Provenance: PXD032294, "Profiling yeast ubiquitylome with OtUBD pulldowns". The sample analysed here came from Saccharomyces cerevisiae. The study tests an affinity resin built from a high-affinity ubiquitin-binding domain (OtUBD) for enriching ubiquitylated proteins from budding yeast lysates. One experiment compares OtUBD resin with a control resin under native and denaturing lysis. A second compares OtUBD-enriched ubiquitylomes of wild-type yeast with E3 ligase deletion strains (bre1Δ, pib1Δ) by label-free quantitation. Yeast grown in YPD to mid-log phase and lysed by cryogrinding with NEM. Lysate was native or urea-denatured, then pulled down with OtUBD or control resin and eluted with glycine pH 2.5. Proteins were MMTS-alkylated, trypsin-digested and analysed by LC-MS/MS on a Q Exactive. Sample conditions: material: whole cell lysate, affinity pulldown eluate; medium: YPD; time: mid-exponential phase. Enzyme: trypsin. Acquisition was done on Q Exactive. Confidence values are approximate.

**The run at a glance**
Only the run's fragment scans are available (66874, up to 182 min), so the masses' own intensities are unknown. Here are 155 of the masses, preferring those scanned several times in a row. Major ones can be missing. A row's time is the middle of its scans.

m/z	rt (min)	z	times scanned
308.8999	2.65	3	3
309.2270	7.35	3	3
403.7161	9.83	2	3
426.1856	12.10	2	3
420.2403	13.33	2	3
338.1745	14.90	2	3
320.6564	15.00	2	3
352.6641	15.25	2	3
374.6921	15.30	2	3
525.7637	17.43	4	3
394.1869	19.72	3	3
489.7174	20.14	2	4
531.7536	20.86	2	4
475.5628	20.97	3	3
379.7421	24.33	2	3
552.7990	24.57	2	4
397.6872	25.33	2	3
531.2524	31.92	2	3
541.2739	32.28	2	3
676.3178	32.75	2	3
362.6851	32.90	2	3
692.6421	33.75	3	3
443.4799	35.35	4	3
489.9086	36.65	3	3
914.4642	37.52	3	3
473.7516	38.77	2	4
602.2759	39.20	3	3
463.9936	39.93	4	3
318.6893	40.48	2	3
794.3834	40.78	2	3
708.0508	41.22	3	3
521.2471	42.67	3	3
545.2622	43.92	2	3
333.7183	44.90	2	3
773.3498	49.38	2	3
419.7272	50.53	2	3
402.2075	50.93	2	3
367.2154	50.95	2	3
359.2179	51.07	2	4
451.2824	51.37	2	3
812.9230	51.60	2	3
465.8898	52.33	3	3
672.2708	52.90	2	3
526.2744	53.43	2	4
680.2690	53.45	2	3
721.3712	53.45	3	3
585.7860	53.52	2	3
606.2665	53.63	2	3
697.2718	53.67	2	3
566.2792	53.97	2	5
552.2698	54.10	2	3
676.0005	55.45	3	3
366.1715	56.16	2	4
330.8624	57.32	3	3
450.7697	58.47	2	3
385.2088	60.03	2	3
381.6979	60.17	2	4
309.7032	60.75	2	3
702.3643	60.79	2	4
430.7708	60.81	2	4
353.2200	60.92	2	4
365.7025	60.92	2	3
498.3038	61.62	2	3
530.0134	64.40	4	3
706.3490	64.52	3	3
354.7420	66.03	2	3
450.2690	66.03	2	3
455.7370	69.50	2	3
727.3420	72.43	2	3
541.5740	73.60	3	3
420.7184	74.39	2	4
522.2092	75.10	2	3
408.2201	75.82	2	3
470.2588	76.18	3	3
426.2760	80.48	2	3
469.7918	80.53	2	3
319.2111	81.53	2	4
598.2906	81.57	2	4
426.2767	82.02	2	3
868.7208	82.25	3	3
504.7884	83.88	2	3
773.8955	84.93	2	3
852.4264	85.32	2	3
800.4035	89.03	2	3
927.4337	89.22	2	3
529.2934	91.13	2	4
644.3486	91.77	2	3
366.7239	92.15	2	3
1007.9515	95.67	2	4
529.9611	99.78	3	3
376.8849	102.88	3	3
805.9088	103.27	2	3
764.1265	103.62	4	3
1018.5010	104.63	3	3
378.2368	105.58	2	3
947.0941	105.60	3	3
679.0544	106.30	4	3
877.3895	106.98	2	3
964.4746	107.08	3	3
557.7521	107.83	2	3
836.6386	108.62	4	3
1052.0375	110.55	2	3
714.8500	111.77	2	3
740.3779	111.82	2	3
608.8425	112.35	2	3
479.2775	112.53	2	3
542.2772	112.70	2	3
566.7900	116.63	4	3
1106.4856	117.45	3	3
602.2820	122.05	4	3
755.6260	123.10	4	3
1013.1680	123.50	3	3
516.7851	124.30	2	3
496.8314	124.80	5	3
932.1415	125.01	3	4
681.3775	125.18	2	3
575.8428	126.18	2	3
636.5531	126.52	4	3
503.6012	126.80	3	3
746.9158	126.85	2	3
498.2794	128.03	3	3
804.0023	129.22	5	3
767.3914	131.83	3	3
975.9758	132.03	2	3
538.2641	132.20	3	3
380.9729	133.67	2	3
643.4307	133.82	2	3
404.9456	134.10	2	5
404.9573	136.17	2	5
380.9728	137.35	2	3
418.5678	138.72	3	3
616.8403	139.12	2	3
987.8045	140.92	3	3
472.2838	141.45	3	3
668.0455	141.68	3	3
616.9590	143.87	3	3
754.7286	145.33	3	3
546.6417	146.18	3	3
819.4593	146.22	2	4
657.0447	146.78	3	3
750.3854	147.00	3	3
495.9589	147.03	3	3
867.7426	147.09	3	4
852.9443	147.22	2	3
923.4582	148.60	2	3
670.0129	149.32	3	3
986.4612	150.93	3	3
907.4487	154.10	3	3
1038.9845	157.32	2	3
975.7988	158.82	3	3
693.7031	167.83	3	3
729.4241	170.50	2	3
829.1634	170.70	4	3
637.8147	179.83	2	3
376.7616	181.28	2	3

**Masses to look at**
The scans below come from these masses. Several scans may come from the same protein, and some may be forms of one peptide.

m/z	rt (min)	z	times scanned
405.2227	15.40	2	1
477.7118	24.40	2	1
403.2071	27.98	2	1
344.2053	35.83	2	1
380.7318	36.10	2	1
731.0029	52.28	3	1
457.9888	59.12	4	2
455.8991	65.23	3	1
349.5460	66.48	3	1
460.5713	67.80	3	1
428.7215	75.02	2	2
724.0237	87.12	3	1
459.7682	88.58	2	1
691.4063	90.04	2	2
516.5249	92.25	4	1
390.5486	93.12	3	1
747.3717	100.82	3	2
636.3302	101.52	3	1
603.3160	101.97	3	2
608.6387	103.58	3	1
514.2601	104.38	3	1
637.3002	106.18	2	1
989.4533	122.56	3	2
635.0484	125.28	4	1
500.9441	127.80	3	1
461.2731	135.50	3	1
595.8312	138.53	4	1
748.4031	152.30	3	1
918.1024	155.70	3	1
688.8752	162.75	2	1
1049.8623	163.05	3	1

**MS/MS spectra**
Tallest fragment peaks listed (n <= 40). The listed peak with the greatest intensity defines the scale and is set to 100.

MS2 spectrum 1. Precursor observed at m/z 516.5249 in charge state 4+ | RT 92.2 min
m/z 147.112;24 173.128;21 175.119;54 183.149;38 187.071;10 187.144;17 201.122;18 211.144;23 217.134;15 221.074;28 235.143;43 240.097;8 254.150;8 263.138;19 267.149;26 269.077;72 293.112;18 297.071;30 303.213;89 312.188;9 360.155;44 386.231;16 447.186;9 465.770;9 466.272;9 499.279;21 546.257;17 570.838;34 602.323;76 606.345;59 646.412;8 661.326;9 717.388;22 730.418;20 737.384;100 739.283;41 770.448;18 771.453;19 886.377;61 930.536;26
Peaks accounted for: y1+ +R (175.119); y2+ +K (303.213); y5+ +PSD (602.323); y6+ +K (730.418); y8+ +TV (930.536); y8++ (465.770); y10++ +PI (570.838); b2+ +VY (263.138); b5-H2O+ (546.257); a2+ (235.143); int(PFD) (360.155); y8++ iso1 (466.272)
Matches:
* VYEATPFDPITVKPSDKR, 0.90
From: Histone deacetylase RPD3 (RPD3, P32561)

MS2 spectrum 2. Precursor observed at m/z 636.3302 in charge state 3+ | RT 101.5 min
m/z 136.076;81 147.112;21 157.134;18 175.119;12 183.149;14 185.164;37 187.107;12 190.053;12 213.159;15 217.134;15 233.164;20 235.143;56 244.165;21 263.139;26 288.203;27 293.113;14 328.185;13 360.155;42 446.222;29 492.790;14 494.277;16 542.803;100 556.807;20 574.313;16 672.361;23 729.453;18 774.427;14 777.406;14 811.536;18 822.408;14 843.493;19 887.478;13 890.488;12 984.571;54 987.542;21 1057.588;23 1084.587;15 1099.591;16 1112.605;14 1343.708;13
Compared with scan 1, the neutral mass is about 156.10 Da lighter. Recurring here: scan 1's b2+. Shifted by that mass, divided by the ion's charge: that scan's y2+ to 147.112 (y1+ here), y5+ to 446.222 (y4+ here), y6+ to 574.313 (y5+ here), y8+ to 774.427 (y7+ here), y10++ to 492.790 (y9++ here).
Peaks accounted for: y1+ +K (147.112); y4+ +PSD (446.222); y5+ +K (574.313); y7+ +TV (774.427); y9+ +PI (984.571); y9++ (492.790); y10+ +D (1099.591); y12+ +PF (1343.708); y12++ (672.361); b2+ +VY (263.139); y6-H2O++ (328.185); a2+ (235.143); int(PFD) (360.155); Y immonium (136.076)
Matches:
* VYEATPFDPITVKPSDK, 0.99
From: Histone deacetylase RPD3 (RPD3, P32561)
Further peaks fit a co-eluting peptide: AIPPLLESTATR (2+, m/z 634.86): y1+ (175.119); y7+ (777.406); y8+ (890.488); y9+ (987.542); y10+ (1084.587)

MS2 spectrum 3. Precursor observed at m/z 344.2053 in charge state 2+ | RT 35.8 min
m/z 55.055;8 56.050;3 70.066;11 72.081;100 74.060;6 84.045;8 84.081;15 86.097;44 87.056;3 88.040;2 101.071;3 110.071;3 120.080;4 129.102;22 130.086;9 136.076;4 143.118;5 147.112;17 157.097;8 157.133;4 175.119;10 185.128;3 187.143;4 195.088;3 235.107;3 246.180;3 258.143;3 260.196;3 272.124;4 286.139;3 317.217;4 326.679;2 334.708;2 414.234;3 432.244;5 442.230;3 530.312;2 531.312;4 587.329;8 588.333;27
Peaks accounted for: y1+ +K (147.112); y2+ +V (246.180); y3+ +A (317.217); y4+ +D (432.244); y5+ +V (531.312); y6+ +G (588.333); b2+ +VG (157.097); b5+ +VDA (442.230); y1-NH3+ (130.086); y4-H2O+ (414.234); a2+ (129.102); int(GVD) (272.124); int(VDA) (286.139); V immonium (72.081); K-NH3 immonium (84.081); D immonium (88.040)
Matches:
* VGVDAVK, 0.99
From: Pyruvate carboxylase 1 (PYC1, P11154)

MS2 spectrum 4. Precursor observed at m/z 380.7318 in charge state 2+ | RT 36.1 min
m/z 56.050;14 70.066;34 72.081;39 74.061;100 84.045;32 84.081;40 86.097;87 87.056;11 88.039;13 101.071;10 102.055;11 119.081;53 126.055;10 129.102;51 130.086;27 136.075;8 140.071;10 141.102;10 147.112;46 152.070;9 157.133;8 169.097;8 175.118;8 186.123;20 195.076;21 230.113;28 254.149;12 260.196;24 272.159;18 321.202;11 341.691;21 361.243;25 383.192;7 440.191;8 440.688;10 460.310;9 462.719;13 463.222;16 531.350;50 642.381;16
Peaks accounted for: y1+ +K (147.112); y2+ +L (260.196); y3+ +T (361.243); y4+ +V (460.310); y5+ +A (531.350); b2+ +TQ (230.113); y1-H2O+ (129.102); y1-NH3+ (130.086); y6-NH3+ (642.381); y6-H2O++ (321.202); b4-NH3+ (383.192); a1+ (74.061); int(AVT-H2O) (254.149); int(AVT) (272.159); V immonium (72.081); Q-NH3 immonium (84.045); K-NH3 immonium (84.081); L/I immonium (86.097); Q immonium (101.071)
Matches:
* TQAVTLK, 0.99
From: Peptide transporter PTR2 (PTR2, P32901)

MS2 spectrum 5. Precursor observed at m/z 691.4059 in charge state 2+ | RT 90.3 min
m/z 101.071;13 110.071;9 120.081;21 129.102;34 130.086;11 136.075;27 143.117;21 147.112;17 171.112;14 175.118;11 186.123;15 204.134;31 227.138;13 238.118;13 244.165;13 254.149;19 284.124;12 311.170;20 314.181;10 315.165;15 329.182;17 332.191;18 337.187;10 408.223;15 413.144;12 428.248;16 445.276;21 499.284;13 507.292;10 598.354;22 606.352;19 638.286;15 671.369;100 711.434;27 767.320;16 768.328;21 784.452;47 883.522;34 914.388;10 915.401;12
Peaks accounted for: y1+ +K (147.112); y2+ +P (244.165); y6+ (671.369); y7+ +I (784.452); b6+ (598.354); b7+ +I (711.434); y1-H2O+ (129.102); y1-NH3+ (130.086); y2-NH3+ (227.138); int(NLS) (315.165); Q immonium (101.071)
Matches:
* ANLSVLIADQLPK, 0.85
* ANLSLVIADQLPK, 0.05
From: Peptide transporter PTR2 (PTR2, P32901)

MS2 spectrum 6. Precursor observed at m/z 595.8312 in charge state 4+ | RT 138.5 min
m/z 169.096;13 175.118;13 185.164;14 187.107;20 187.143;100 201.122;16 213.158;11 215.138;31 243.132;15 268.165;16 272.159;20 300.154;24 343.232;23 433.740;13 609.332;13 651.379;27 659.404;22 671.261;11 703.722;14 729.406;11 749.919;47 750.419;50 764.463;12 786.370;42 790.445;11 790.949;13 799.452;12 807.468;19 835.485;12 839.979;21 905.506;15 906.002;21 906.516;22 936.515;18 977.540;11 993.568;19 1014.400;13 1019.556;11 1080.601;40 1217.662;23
Peaks accounted for: y3+ +PVK (343.232); y6+ +EKE (729.406); y7++ +H (433.740); y13++ (790.445); y14++ +V (839.979); y15++ +M (905.506); y18+++ +ADL (703.722); b3+ +TGL (272.159); b18++ (1019.556); y13++ iso1 (790.949); y15++ iso1 (906.002)
Matches:
* TGLADLMVLRPSIFHEKEPVK, 0.90
From: Glucose-signaling factor 2 (GSF2, Q04697)

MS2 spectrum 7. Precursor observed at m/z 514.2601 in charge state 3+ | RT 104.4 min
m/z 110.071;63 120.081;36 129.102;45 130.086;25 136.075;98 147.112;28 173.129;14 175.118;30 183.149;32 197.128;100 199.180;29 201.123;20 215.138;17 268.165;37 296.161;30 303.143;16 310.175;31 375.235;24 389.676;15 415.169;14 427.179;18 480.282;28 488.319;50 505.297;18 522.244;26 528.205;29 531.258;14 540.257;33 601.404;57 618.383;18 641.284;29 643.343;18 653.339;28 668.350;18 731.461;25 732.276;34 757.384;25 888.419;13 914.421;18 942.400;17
Peaks accounted for: y1+ +K (147.112); y2+ +Y (310.175); y4+ +GL (480.282); y5+ +Y (643.343); y6+ +N (757.384); y7+ +M (888.419); b4+ (427.179); b5+ +L (540.257); b6+ +I (653.339); y1-H2O+ (129.102); y1-NH3+ (130.086); b5-H2O+ (522.244); H immonium (110.071); Y immonium (136.075)
Matches:
* MAHSLIMNYGLYK, 0.99
From: Histone deacetylase RPD3 (RPD3, P32561)

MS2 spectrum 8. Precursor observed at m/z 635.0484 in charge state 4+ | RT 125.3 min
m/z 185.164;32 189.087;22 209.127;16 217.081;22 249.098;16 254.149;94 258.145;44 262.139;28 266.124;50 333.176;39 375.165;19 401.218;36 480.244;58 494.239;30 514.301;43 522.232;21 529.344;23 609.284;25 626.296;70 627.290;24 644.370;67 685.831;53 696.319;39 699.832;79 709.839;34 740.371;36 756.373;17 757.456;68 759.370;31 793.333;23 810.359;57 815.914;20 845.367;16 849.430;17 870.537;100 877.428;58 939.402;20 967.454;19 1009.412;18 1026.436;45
Peaks accounted for: y2+ +DK (262.139); y3+ +A (333.176); y4+ +F (480.244); y5+ +E (609.284); y6+ +S (696.319); y7+ +N (810.359); y8+ +E (939.402); y9+ +S (1026.436); b2+ +HQ (266.124); b5+ +VDF (627.290); b6+ +I (740.371); b7+ +H (877.428); b11++ (626.296); b12++ +F (699.832); b13++ +L (756.373); y7-NH3+ (793.333); y9-NH3+ (1009.412); b2-NH3+ (249.098); a7+ (849.430); int(SE-CO) (189.087); int(SE) (217.081); int(PGYG) (375.165); int(PGYGF) (522.232)
Matches:
* HQVDFIHPGYGFLSENSEFADK, 0.99
From: Pyruvate carboxylase 1 (PYC1, P11154)

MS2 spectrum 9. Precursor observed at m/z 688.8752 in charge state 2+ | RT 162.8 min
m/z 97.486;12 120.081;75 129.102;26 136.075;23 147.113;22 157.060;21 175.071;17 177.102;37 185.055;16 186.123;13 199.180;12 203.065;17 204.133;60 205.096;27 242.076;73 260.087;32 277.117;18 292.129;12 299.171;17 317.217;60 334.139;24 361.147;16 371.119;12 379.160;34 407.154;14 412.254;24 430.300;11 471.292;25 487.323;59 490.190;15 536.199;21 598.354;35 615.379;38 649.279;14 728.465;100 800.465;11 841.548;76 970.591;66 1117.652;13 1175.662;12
Peaks accounted for: y1+ +K (147.113); y6+ (728.465); y7+ +I (841.548); y8+ +E (970.591); b3+ +YEN (407.154); b4+ +E (536.199); b5+ +I (649.279); y1-H2O+ (129.102); a3+ (379.160); Y immonium (136.075)
Matches:
* YENEIKPKIDK, 0.90
From: Kinetochore protein NUF2 (NUF2, P33895)

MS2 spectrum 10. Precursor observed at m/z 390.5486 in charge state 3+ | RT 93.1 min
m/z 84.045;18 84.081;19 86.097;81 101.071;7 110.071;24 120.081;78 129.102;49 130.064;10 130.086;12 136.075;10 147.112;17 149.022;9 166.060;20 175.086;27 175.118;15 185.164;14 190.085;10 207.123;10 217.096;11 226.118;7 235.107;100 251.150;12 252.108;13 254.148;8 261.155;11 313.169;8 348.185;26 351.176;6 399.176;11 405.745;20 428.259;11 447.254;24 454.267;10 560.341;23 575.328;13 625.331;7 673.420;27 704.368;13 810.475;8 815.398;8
Peaks accounted for: y1+ +K (147.112); y2+ +N (261.155); y3+ +S (348.185); y4+ +V (447.254); y5+ +I (560.341); y6+ +L (673.420); y7+ +H (810.475); y7++ (405.745); y8++ +P (454.267); y1-H2O+ (129.102); y1-NH3+ (130.086); a2+ (235.107); int(HL) (251.150); K-NH3 immonium (84.081); L/I immonium (86.097); H immonium (110.071); F immonium (120.081)
Matches:
* DFPHLIVSNK, 0.99
From: Translocation protein SEC62 (SEC62, P21825)

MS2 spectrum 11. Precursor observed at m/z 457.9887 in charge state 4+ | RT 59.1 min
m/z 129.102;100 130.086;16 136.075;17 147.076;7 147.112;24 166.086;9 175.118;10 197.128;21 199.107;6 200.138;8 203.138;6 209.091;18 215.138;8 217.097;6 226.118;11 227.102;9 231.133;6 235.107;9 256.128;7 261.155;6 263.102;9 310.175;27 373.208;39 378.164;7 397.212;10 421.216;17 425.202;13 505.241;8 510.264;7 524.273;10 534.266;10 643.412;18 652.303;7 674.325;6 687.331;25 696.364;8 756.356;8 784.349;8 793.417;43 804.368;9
Peaks accounted for: y1+ +K (147.112); y3+ +PE (373.208); y4+ +H (510.264); y6+ +SV (696.364); y7+ +P (793.417); y7++ (397.212); b4+ (505.241); b5+ +F (652.303); y1-H2O+ (129.102); y1-NH3+ (130.086); b2-NH3+ (226.118); int(PSVH) (421.216)
Matches:
* NKFDFNAAKPSVHPEK, 0.90
From: Peptide transporter PTR2 (PTR2, P32901)

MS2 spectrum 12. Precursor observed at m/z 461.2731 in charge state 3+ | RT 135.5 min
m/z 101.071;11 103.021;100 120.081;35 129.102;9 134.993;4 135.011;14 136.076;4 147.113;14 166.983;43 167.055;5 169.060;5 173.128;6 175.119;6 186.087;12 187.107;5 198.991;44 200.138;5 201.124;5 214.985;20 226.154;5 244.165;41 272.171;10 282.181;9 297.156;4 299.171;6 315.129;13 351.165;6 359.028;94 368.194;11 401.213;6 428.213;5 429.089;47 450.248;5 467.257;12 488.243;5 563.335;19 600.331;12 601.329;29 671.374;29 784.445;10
The same neutral mass as scan 5, at another charge, but 45 min later. The peaks in common include scan 5's y1+, y2+, y6+ and y7+.
Peaks accounted for: y1+ +K (147.113); y2+ +P (244.165); y5+ +DQL (600.331); y6+ +A (671.374); y7+ +I (784.445); b2+ +AN (186.087); b3+ +L (299.171); y1-H2O+ (129.102); y2-H2O+ (226.154); b2-NH3+ (169.060); b4-H2O+ (368.194); b5-H2O+ (467.257); int(ADQ) (315.129); int(IADQ) (428.213); Q immonium (101.071)
Matches:
* ANLSVLIADQLPK, 0.99
From: Peptide transporter PTR2 (PTR2, P32901)

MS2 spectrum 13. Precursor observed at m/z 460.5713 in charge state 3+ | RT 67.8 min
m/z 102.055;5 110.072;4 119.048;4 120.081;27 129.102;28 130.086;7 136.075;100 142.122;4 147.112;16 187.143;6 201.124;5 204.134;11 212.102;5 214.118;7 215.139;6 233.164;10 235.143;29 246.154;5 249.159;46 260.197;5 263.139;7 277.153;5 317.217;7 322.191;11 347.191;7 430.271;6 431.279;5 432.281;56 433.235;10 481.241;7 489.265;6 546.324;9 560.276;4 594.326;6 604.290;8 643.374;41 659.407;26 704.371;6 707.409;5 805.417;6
Peaks accounted for: y1+ +K (147.112); y2+ +G (204.134); y3+ +I (317.217); y5+ +GD (489.265); y6+ +D (604.290); y1-H2O+ (129.102); y1-NH3+ (130.086); E immonium (102.055); Y immonium (136.075)
Matches:
* KILEEYDGDIGK, 0.90
From: Glucose-signaling factor 2 (GSF2, Q04697)

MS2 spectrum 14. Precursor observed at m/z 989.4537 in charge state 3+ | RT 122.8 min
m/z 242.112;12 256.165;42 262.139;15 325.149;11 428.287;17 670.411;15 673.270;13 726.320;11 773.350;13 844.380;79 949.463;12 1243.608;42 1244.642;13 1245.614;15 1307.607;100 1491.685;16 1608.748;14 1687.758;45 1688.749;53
Peaks accounted for: no ion series assigned
Matches: unassigned

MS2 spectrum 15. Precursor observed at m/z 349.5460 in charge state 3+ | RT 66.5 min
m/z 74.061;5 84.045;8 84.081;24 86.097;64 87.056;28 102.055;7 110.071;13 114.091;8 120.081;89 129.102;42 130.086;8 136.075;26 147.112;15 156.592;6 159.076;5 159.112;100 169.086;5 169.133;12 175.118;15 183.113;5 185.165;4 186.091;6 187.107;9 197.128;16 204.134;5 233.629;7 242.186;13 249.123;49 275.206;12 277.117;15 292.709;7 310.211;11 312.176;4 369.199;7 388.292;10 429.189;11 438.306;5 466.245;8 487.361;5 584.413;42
Peaks accounted for: y1+ +K (147.112); y1++ (74.061); y2+ +K (275.206); y3+ +I (388.292); y4+ +V (487.361); y5+ +P (584.413); y5++ (292.709); b2+ +SV (187.107); y1-H2O+ (129.102); y1-NH3+ (130.086); a2+ (159.112); int(PV-CO) (169.133); int(PV) (197.128); int(IK) (242.186); int(FE-CO) (249.123); int(FE) (277.117); int(PVI) (310.211); int(PVIK) (438.306); E-H2O immonium (84.045); K-NH3 immonium (84.081); L/I immonium (86.097); E immonium (102.055); F immonium (120.081)
Matches:
* SVFEPVIKK, 0.99
From: Histone deacetylase RPD3 (RPD3, P32561)

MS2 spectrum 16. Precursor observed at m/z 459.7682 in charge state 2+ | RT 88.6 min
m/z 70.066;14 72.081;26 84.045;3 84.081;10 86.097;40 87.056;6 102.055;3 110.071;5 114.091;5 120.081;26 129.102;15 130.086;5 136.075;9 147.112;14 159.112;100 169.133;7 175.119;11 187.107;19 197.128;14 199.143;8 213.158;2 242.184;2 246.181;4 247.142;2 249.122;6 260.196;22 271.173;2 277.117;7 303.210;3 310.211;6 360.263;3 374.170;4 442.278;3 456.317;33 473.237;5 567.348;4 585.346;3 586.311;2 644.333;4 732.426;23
Against scan 15, the neutral mass is about 128.09 Da lighter. Shared peaks include that scan's b2+ and y1+. Shifted by that mass: that scan's y3+ to 260.196 (y2+ here), y5+ to 456.317 (y4+ here).
Peaks accounted for: y1+ +K (147.112); y2+ +I (260.196); y4+ +PV (456.317); y6+ +FE (732.426); b2+ +SV (187.107); y1-H2O+ (129.102); y1-NH3+ (130.086); y2-H2O+ (242.184); y5-H2O+ (567.348); a2+ (159.112); int(PV-CO) (169.133); int(PV) (197.128); int(VI) (213.158); int(VF) (247.142); int(FE-CO) (249.122); int(FE) (277.117); int(PVI) (310.211); int(FEP) (374.170); int(VFEP) (473.237); P immonium (70.066); V immonium (72.081); E-H2O immonium (84.045); K-NH3 immonium (84.081); L/I immonium (86.097); E immonium (102.055); F immonium (120.081)
Matches:
* SVFEPVIK, 0.98
From: Histone deacetylase RPD3 (RPD3, P32561)

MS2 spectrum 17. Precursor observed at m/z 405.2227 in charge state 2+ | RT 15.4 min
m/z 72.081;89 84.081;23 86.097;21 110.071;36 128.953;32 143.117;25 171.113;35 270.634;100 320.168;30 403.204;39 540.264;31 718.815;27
Peaks accounted for: y4+ (403.204); y5+ +H (540.264); y5++ (270.634); y6++ +V (320.168); b2+ +VA (171.113); a2+ (143.117); V immonium (72.081); H immonium (110.071)
Matches:
* VAVHNGGR, 0.90
From: Large ribosomal subunit protein uL6A (RPL9A, P05738)

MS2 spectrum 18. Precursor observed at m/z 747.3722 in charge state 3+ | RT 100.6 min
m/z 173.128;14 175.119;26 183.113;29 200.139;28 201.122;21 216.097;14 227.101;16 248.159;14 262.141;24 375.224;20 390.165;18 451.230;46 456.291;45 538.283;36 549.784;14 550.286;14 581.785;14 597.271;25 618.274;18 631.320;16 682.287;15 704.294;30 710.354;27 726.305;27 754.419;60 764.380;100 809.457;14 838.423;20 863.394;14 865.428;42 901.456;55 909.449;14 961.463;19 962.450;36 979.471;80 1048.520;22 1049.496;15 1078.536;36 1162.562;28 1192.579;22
Peaks accounted for: y2+ +DK (262.141); y3+ +L (375.224); y4+ +Y (538.283); y6+ +PE (764.380); y7+ +T (865.428); y8+ +N (979.471); y9+ +V (1078.536); y10+ +N (1192.579); b2+ +LS (201.122); b4+ +VR (456.291); b7+ +PSN (754.419); b8+ +M[+15.9949] (901.456); b8++ (451.230); b9+ +F (1048.520); b10+ +N (1162.562); b10++ (581.785); b11++ +V (631.320); y8-H2O+ (961.463); y8-NH3+ (962.450); b2-H2O+ (183.113); a2+ (173.128); int(NT) (216.097); int(PE) (227.101); int(PEY) (390.165); int(PEYLD) (618.274)
Matches:
* LSVRPSNM[+15.9949]FNVNTPEYLDK, 0.99
From: Histone deacetylase RPD3 (RPD3, P32561)

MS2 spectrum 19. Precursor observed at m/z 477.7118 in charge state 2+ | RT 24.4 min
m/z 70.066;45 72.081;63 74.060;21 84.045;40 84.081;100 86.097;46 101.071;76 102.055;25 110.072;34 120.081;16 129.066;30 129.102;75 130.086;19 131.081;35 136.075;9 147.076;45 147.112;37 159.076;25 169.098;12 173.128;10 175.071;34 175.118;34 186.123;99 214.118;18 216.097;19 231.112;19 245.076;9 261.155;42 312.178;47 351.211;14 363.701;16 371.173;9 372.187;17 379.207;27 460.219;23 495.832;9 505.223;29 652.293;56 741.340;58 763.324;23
Peaks accounted for: y1+ +K (147.112); y2+ +N (261.155); y4+ +DE (505.223); y5+ +F (652.293); b2+ +SS (175.071); y1-H2O+ (129.102); y1-NH3+ (130.086); y3-H2O+ (372.187); y6-NH3+ (763.324); a2+ (147.076); E-H2O immonium (84.045); K-NH3 immonium (84.081); Q immonium (101.071); E immonium (102.055); F immonium (120.081)
Matches:
* SSQFDENK, 0.99
From: Putative N-terminal acetyltransferase 2 (NAT2, P37293)

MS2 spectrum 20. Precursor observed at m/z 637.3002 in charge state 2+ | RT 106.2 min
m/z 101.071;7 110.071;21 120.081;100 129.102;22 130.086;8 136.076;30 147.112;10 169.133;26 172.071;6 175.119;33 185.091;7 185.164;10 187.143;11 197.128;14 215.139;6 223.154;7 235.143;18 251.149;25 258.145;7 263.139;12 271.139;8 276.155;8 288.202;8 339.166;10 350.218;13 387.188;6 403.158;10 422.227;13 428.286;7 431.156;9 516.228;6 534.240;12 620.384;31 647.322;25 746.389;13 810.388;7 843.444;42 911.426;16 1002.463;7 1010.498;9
Peaks accounted for: y1+ +K (147.112); y2+ +E (276.155); y4+ +EE (534.240); y5+ +I (647.322); y6+ +V (746.389); y7+ +P (843.444); y7++ (422.227); b4+ (431.156); y1-H2O+ (129.102); y1-NH3+ (130.086); y2-H2O+ (258.145); y3-H2O+ (387.188); y4-H2O+ (516.228); a4+ (403.158); int(PV-CO) (169.133); int(PV) (197.128); Q immonium (101.071); F immonium (120.081)
Matches:
* [-17.0265]-QGDFPVIEEEK, 0.99
From: Peptide transporter PTR2 (PTR2, P32901)

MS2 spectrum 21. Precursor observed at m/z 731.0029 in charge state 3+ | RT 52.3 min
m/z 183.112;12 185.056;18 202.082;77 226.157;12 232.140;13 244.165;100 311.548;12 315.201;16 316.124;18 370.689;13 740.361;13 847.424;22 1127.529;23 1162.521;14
Peaks accounted for: y2+ +PK (244.165); y3+ +A (315.201); y8+ (847.424); b2+ +SN (202.082); b3+ +N (316.124); b2-NH3+ (185.056)
Matches:
* SNNLDQDNKDAENSAM[+15.9949]LAPK, 0.90
From: Vacuolar protein sorting-associated protein 52 (VPS52, P39904)

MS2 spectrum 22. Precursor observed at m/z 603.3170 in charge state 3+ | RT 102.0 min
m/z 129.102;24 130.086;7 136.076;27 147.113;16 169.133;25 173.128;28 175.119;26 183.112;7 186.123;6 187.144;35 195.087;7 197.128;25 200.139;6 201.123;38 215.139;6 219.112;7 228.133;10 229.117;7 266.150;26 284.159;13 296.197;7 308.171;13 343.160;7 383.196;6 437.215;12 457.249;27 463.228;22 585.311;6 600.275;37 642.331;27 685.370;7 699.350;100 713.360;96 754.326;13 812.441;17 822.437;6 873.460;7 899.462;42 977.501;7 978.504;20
Peaks accounted for: y1+ +R (175.119); y4+ +GPQ (457.249); y5+ +Q (585.311); y6+ +G (642.331); y7+ +G (699.350); y8+ +L (812.441); y9+ +S (899.462); b2+ +GH (195.087); b3+ +I (308.171); b4+ +E (437.215); b4++ (219.112); b5+ +Y (600.275); b6+ +L (713.360); b9-H2O+ (978.504); a6+ (685.370); int(PV-CO) (169.133); int(SL-CO) (173.128); int(SL-H2O) (183.112); int(PV) (197.128); int(SL) (201.123); int(LGG) (228.133); int(PVS-H2O) (266.150); int(PVS) (284.159); Y immonium (136.076)
Matches:
* GHIEYLPVSLGGQGPQR, 0.99
From: Putative zinc metalloproteinase YIL108W (YIL108W, P40483)

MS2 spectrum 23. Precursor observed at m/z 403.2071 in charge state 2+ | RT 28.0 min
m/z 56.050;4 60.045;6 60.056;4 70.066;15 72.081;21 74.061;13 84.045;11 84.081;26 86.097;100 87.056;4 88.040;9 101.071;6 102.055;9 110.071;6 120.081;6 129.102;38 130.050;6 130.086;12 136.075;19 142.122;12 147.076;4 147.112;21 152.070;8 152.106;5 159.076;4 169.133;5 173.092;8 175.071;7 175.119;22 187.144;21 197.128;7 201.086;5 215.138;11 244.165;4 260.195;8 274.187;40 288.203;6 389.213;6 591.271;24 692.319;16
Peaks accounted for: y1+ +R (175.119); y2+ +V (274.187); y3+ +D (389.213); y5+ +SD (591.271); y6+ +T (692.319); b2+ +LT (215.138); b2-H2O+ (197.128); a2+ (187.144); S immonium (60.045); V immonium (72.081); T immonium (74.061); L/I immonium (86.097); D immonium (88.040)
Matches:
* LTSDDVR, 0.99
From: Pyruvate carboxylase 1 (PYC1, P11154)

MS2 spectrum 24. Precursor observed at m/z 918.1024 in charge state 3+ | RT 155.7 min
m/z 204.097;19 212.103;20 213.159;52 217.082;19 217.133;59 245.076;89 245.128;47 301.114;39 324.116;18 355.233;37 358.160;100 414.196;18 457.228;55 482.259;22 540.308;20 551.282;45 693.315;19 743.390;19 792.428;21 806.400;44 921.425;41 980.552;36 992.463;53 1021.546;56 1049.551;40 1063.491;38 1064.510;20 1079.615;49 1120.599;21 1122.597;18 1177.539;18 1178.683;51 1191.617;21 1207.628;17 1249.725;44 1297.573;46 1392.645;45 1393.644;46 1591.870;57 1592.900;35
Peaks accounted for: y2+ +C[+45.9877]R (324.116); y5+ +QQI (693.315); y6+ +L (806.400); y7+ +D (921.425); y8+ +A (992.463); y9+ +A (1063.491); y10+ +N (1177.539); b2+ +DE (245.076); b3+ +I (358.160); b4+ +V (457.228); a2+ (217.082)
Matches:
* DEIVLSGNSVEDVSQNAADLQQIC[+45.9877]R as its M+3 isotope, 0.90
From: Large ribosomal subunit protein uL6A (RPL9A, P05738) (or a close relative)

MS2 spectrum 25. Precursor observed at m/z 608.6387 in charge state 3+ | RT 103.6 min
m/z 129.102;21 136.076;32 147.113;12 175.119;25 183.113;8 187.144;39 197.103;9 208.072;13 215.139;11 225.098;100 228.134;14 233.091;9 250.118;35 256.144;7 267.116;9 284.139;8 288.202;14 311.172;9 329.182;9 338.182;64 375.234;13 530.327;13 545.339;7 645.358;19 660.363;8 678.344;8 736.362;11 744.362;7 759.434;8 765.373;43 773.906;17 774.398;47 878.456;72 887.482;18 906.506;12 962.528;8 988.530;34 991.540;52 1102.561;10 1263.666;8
Peaks accounted for: y1+ +R (175.119); y4+ +EIK (545.339); y5+ +D (660.363); y6+ +V (759.434); y7+ +F (906.506); y10+ +NDK (1263.666); y12++ +PW (773.906); a2+ (250.118); Y immonium (136.076)
Matches:
* NYPWNDKFVDEIKR, 0.99
From: Peptide transporter PTR2 (PTR2, P32901)

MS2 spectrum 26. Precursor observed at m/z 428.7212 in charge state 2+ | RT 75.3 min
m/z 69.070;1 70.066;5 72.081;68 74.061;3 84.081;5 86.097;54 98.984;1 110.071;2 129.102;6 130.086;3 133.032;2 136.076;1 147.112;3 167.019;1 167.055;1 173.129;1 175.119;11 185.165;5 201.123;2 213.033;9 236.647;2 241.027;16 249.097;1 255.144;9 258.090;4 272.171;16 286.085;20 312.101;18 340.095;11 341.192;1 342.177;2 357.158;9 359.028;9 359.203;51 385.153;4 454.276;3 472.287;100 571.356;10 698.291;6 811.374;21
Peaks accounted for: no ion series assigned
Matches: no peptide assigned

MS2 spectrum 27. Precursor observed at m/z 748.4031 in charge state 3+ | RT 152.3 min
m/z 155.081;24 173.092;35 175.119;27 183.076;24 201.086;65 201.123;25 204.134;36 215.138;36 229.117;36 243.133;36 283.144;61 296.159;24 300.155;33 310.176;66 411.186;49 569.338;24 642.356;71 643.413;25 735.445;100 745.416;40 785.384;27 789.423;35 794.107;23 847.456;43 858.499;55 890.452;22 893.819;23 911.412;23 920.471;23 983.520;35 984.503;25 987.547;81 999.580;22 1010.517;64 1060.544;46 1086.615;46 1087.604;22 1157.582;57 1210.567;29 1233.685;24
Peaks accounted for: y6+ (745.416); y7+ +L (858.499); y8+ +E (987.547); y9+ +V (1086.615); y10+ +F (1233.685); y16++ (984.503); b7+ (847.456); b8+ +Y (1010.517); b9+ +F (1157.582)
Matches:
* KFILSEEYFVELENNLKK, 0.90
From: Glucose-signaling factor 2 (GSF2, Q04697)

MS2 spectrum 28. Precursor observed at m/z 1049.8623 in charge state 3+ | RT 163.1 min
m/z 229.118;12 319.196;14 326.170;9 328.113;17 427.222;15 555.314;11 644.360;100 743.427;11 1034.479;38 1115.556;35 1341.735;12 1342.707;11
Peaks accounted for: y3+ +TKA (319.196); y6+ +PVE (644.360); y7+ +V (743.427); y10+ +EDQ (1115.556); b2+ +EV (229.118); int(PVE) (326.170); int(PVETK) (555.314)
Matches:
* EVFVSDGENVDSSDLLVLLEDQVPVETKA as its M+1 isotope, 0.60
* other, 0.40
From: Pyruvate carboxylase 1 (PYC1, P11154), if the peptide is right

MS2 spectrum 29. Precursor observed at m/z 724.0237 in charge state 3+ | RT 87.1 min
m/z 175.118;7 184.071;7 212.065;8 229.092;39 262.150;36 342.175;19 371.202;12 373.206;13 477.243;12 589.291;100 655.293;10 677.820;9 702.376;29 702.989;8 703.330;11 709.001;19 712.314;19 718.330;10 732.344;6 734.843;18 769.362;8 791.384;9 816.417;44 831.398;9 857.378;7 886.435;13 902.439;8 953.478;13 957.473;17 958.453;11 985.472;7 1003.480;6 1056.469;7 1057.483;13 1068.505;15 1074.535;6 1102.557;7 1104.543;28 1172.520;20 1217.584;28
Peaks accounted for: y9+ (953.478); y9++ (477.243); y10+ +N[+0.9840] (1068.505); b6+ (718.330); b9+ +DVA (1003.480); b10+ +V (1102.557); b11+ +N[+0.9840] (1217.584); y7-NH3+ (702.376); b9-H2O+ (985.472); b16-NH3++ (831.398)
Matches:
* LNRGKC[+45.9877]DVAVN[+0.9840]YAGGLHHAK, 0.30
* other, 0.70
From: Histone deacetylase RPD3 (RPD3, P32561), if the peptide is right

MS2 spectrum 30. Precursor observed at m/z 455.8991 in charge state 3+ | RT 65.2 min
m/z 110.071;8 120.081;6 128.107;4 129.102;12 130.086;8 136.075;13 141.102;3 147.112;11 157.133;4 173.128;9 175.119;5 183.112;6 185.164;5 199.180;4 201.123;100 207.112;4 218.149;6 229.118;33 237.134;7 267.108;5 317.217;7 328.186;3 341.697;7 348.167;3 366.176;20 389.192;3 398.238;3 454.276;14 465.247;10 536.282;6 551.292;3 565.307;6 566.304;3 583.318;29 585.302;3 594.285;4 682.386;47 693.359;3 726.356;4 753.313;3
Peaks accounted for: y1+ +R (175.119); y5+ (726.356); y9+++ (389.192); b2+ +VT (201.123); b2-H2O+ (183.112); a2+ (173.128); F immonium (120.081)
Matches:
* VTPDNLEM[+15.9949]FKR, 0.90
From: Histone deacetylase RPD3 (RPD3, P32561)

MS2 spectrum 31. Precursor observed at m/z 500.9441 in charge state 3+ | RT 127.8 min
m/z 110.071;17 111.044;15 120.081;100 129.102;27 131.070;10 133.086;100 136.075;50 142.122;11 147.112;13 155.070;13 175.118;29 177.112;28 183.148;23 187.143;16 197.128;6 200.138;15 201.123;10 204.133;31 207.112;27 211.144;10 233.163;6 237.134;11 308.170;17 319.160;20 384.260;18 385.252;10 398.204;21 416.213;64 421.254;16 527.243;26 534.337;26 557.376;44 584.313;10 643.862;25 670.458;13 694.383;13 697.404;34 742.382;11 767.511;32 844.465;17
Peaks accounted for: y1+ +K (147.112); y2+ +G (204.133); y3+ +N[+0.9840] (319.160); y4+ +P (416.213); b2+ +VH (237.134); b3+ +A (308.170); b4+ +I (421.254); b5+ +L (534.337); b6+ +Y (697.404); b7+ +F (844.465); y1-H2O+ (129.102); y4-H2O+ (398.204); y5-NH3+ (527.243); H immonium (110.071); F immonium (120.081); Y immonium (136.075)
Matches:
* VHAILYFLQPN[+0.9840]GK, 0.99
From: Cell division control protein 10 (CDC10, P25342)

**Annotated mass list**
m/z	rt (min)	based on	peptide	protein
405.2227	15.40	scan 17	VAVHNGGR	RPL9A
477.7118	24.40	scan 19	SSQFDENK	NAT2
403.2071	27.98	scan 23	LTSDDVR	PYC1
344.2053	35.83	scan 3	VGVDAVK	PYC1
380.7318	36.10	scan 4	TQAVTLK	PTR2
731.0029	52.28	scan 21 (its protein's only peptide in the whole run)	SNNLDQDNKDAENSAM[+15.9949]LAPK	VPS52 (rests on one peptide)
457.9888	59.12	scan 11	NKFDFNAAKPSVHPEK	PTR2
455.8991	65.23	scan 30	VTPDNLEM[+15.9949]FKR	RPD3
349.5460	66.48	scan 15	SVFEPVIKK	RPD3
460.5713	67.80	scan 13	KILEEYDGDIGK	GSF2
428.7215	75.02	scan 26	unlabelled	-
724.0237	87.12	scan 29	LNRGKC[+45.9877]DVAVN[+0.9840]YAGGLHHAK (only a guess)	RPD3, if the peptide is right
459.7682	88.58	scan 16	SVFEPVIK	RPD3
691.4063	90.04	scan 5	ANLSVLIADQLPK	PTR2
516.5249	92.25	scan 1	VYEATPFDPITVKPSDKR	RPD3
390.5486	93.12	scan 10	DFPHLIVSNK	SEC62
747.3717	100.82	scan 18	LSVRPSNM[+15.9949]FNVNTPEYLDK	RPD3
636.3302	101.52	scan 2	VYEATPFDPITVKPSDK	RPD3
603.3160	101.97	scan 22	GHIEYLPVSLGGQGPQR	YIL108W
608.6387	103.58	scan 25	NYPWNDKFVDEIKR	PTR2
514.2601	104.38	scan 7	MAHSLIMNYGLYK	RPD3
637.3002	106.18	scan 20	[-17.0265]-QGDFPVIEEEK	PTR2
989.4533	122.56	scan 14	unlabelled	-
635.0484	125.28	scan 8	HQVDFIHPGYGFLSENSEFADK	PYC1
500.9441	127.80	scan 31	VHAILYFLQPN[+0.9840]GK	CDC10
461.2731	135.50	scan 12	ANLSVLIADQLPK	PTR2
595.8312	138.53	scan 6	TGLADLMVLRPSIFHEKEPVK	GSF2
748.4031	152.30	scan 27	KFILSEEYFVELENNLKK	GSF2
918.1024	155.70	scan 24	DEIVLSGNSVEDVSQNAADLQQIC[+45.9877]R as its M+3 isotope	RPL9A (or a close relative)
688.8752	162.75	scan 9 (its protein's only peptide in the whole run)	YENEIKPKIDK	NUF2 (rests on one peptide)
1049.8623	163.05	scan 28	EVFVSDGENVDSSDLLVLLEDQVPVETKA as its M+1 isotope (uncertain)	PYC1, if the peptide is right

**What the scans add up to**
- Scans 1, 2, 7, 15, 16, 18 and 30: 7 peptides of Histone deacetylase RPD3 (RPD3, P32561). These scans cover residues 2-19, 47-59, 89-99, 249-257 and 353-371 of its 433 residues. Scan 29 may belong here too.
- Scans 3, 8 and 23: 3 peptides of Pyruvate carboxylase 1 (PYC1, P11154). These scans cover residues 93-114, 682-688 and 916-922 of its 1178 residues. Scan 28 may belong here too.
- Scans 4, 5, 11, 12, 20 and 25: 5 peptides of Peptide transporter PTR2 (PTR2, P32901). These scans cover residues 17-34, 206-218 and 318-347 of its 601 residues.
- Scans 6, 13 and 27: 3 peptides of Glucose-signaling factor 2 (GSF2, Q04697). These scans cover residues 37-57 and 320-348 of its 403 residues.
- Scans 17 and 24: 2 peptides of Large ribosomal subunit protein uL6A (RPL9A, P05738). These scans cover residues 55-62 and 142-166 of its 191 residues. 1 of the peptides could also come from a close relative.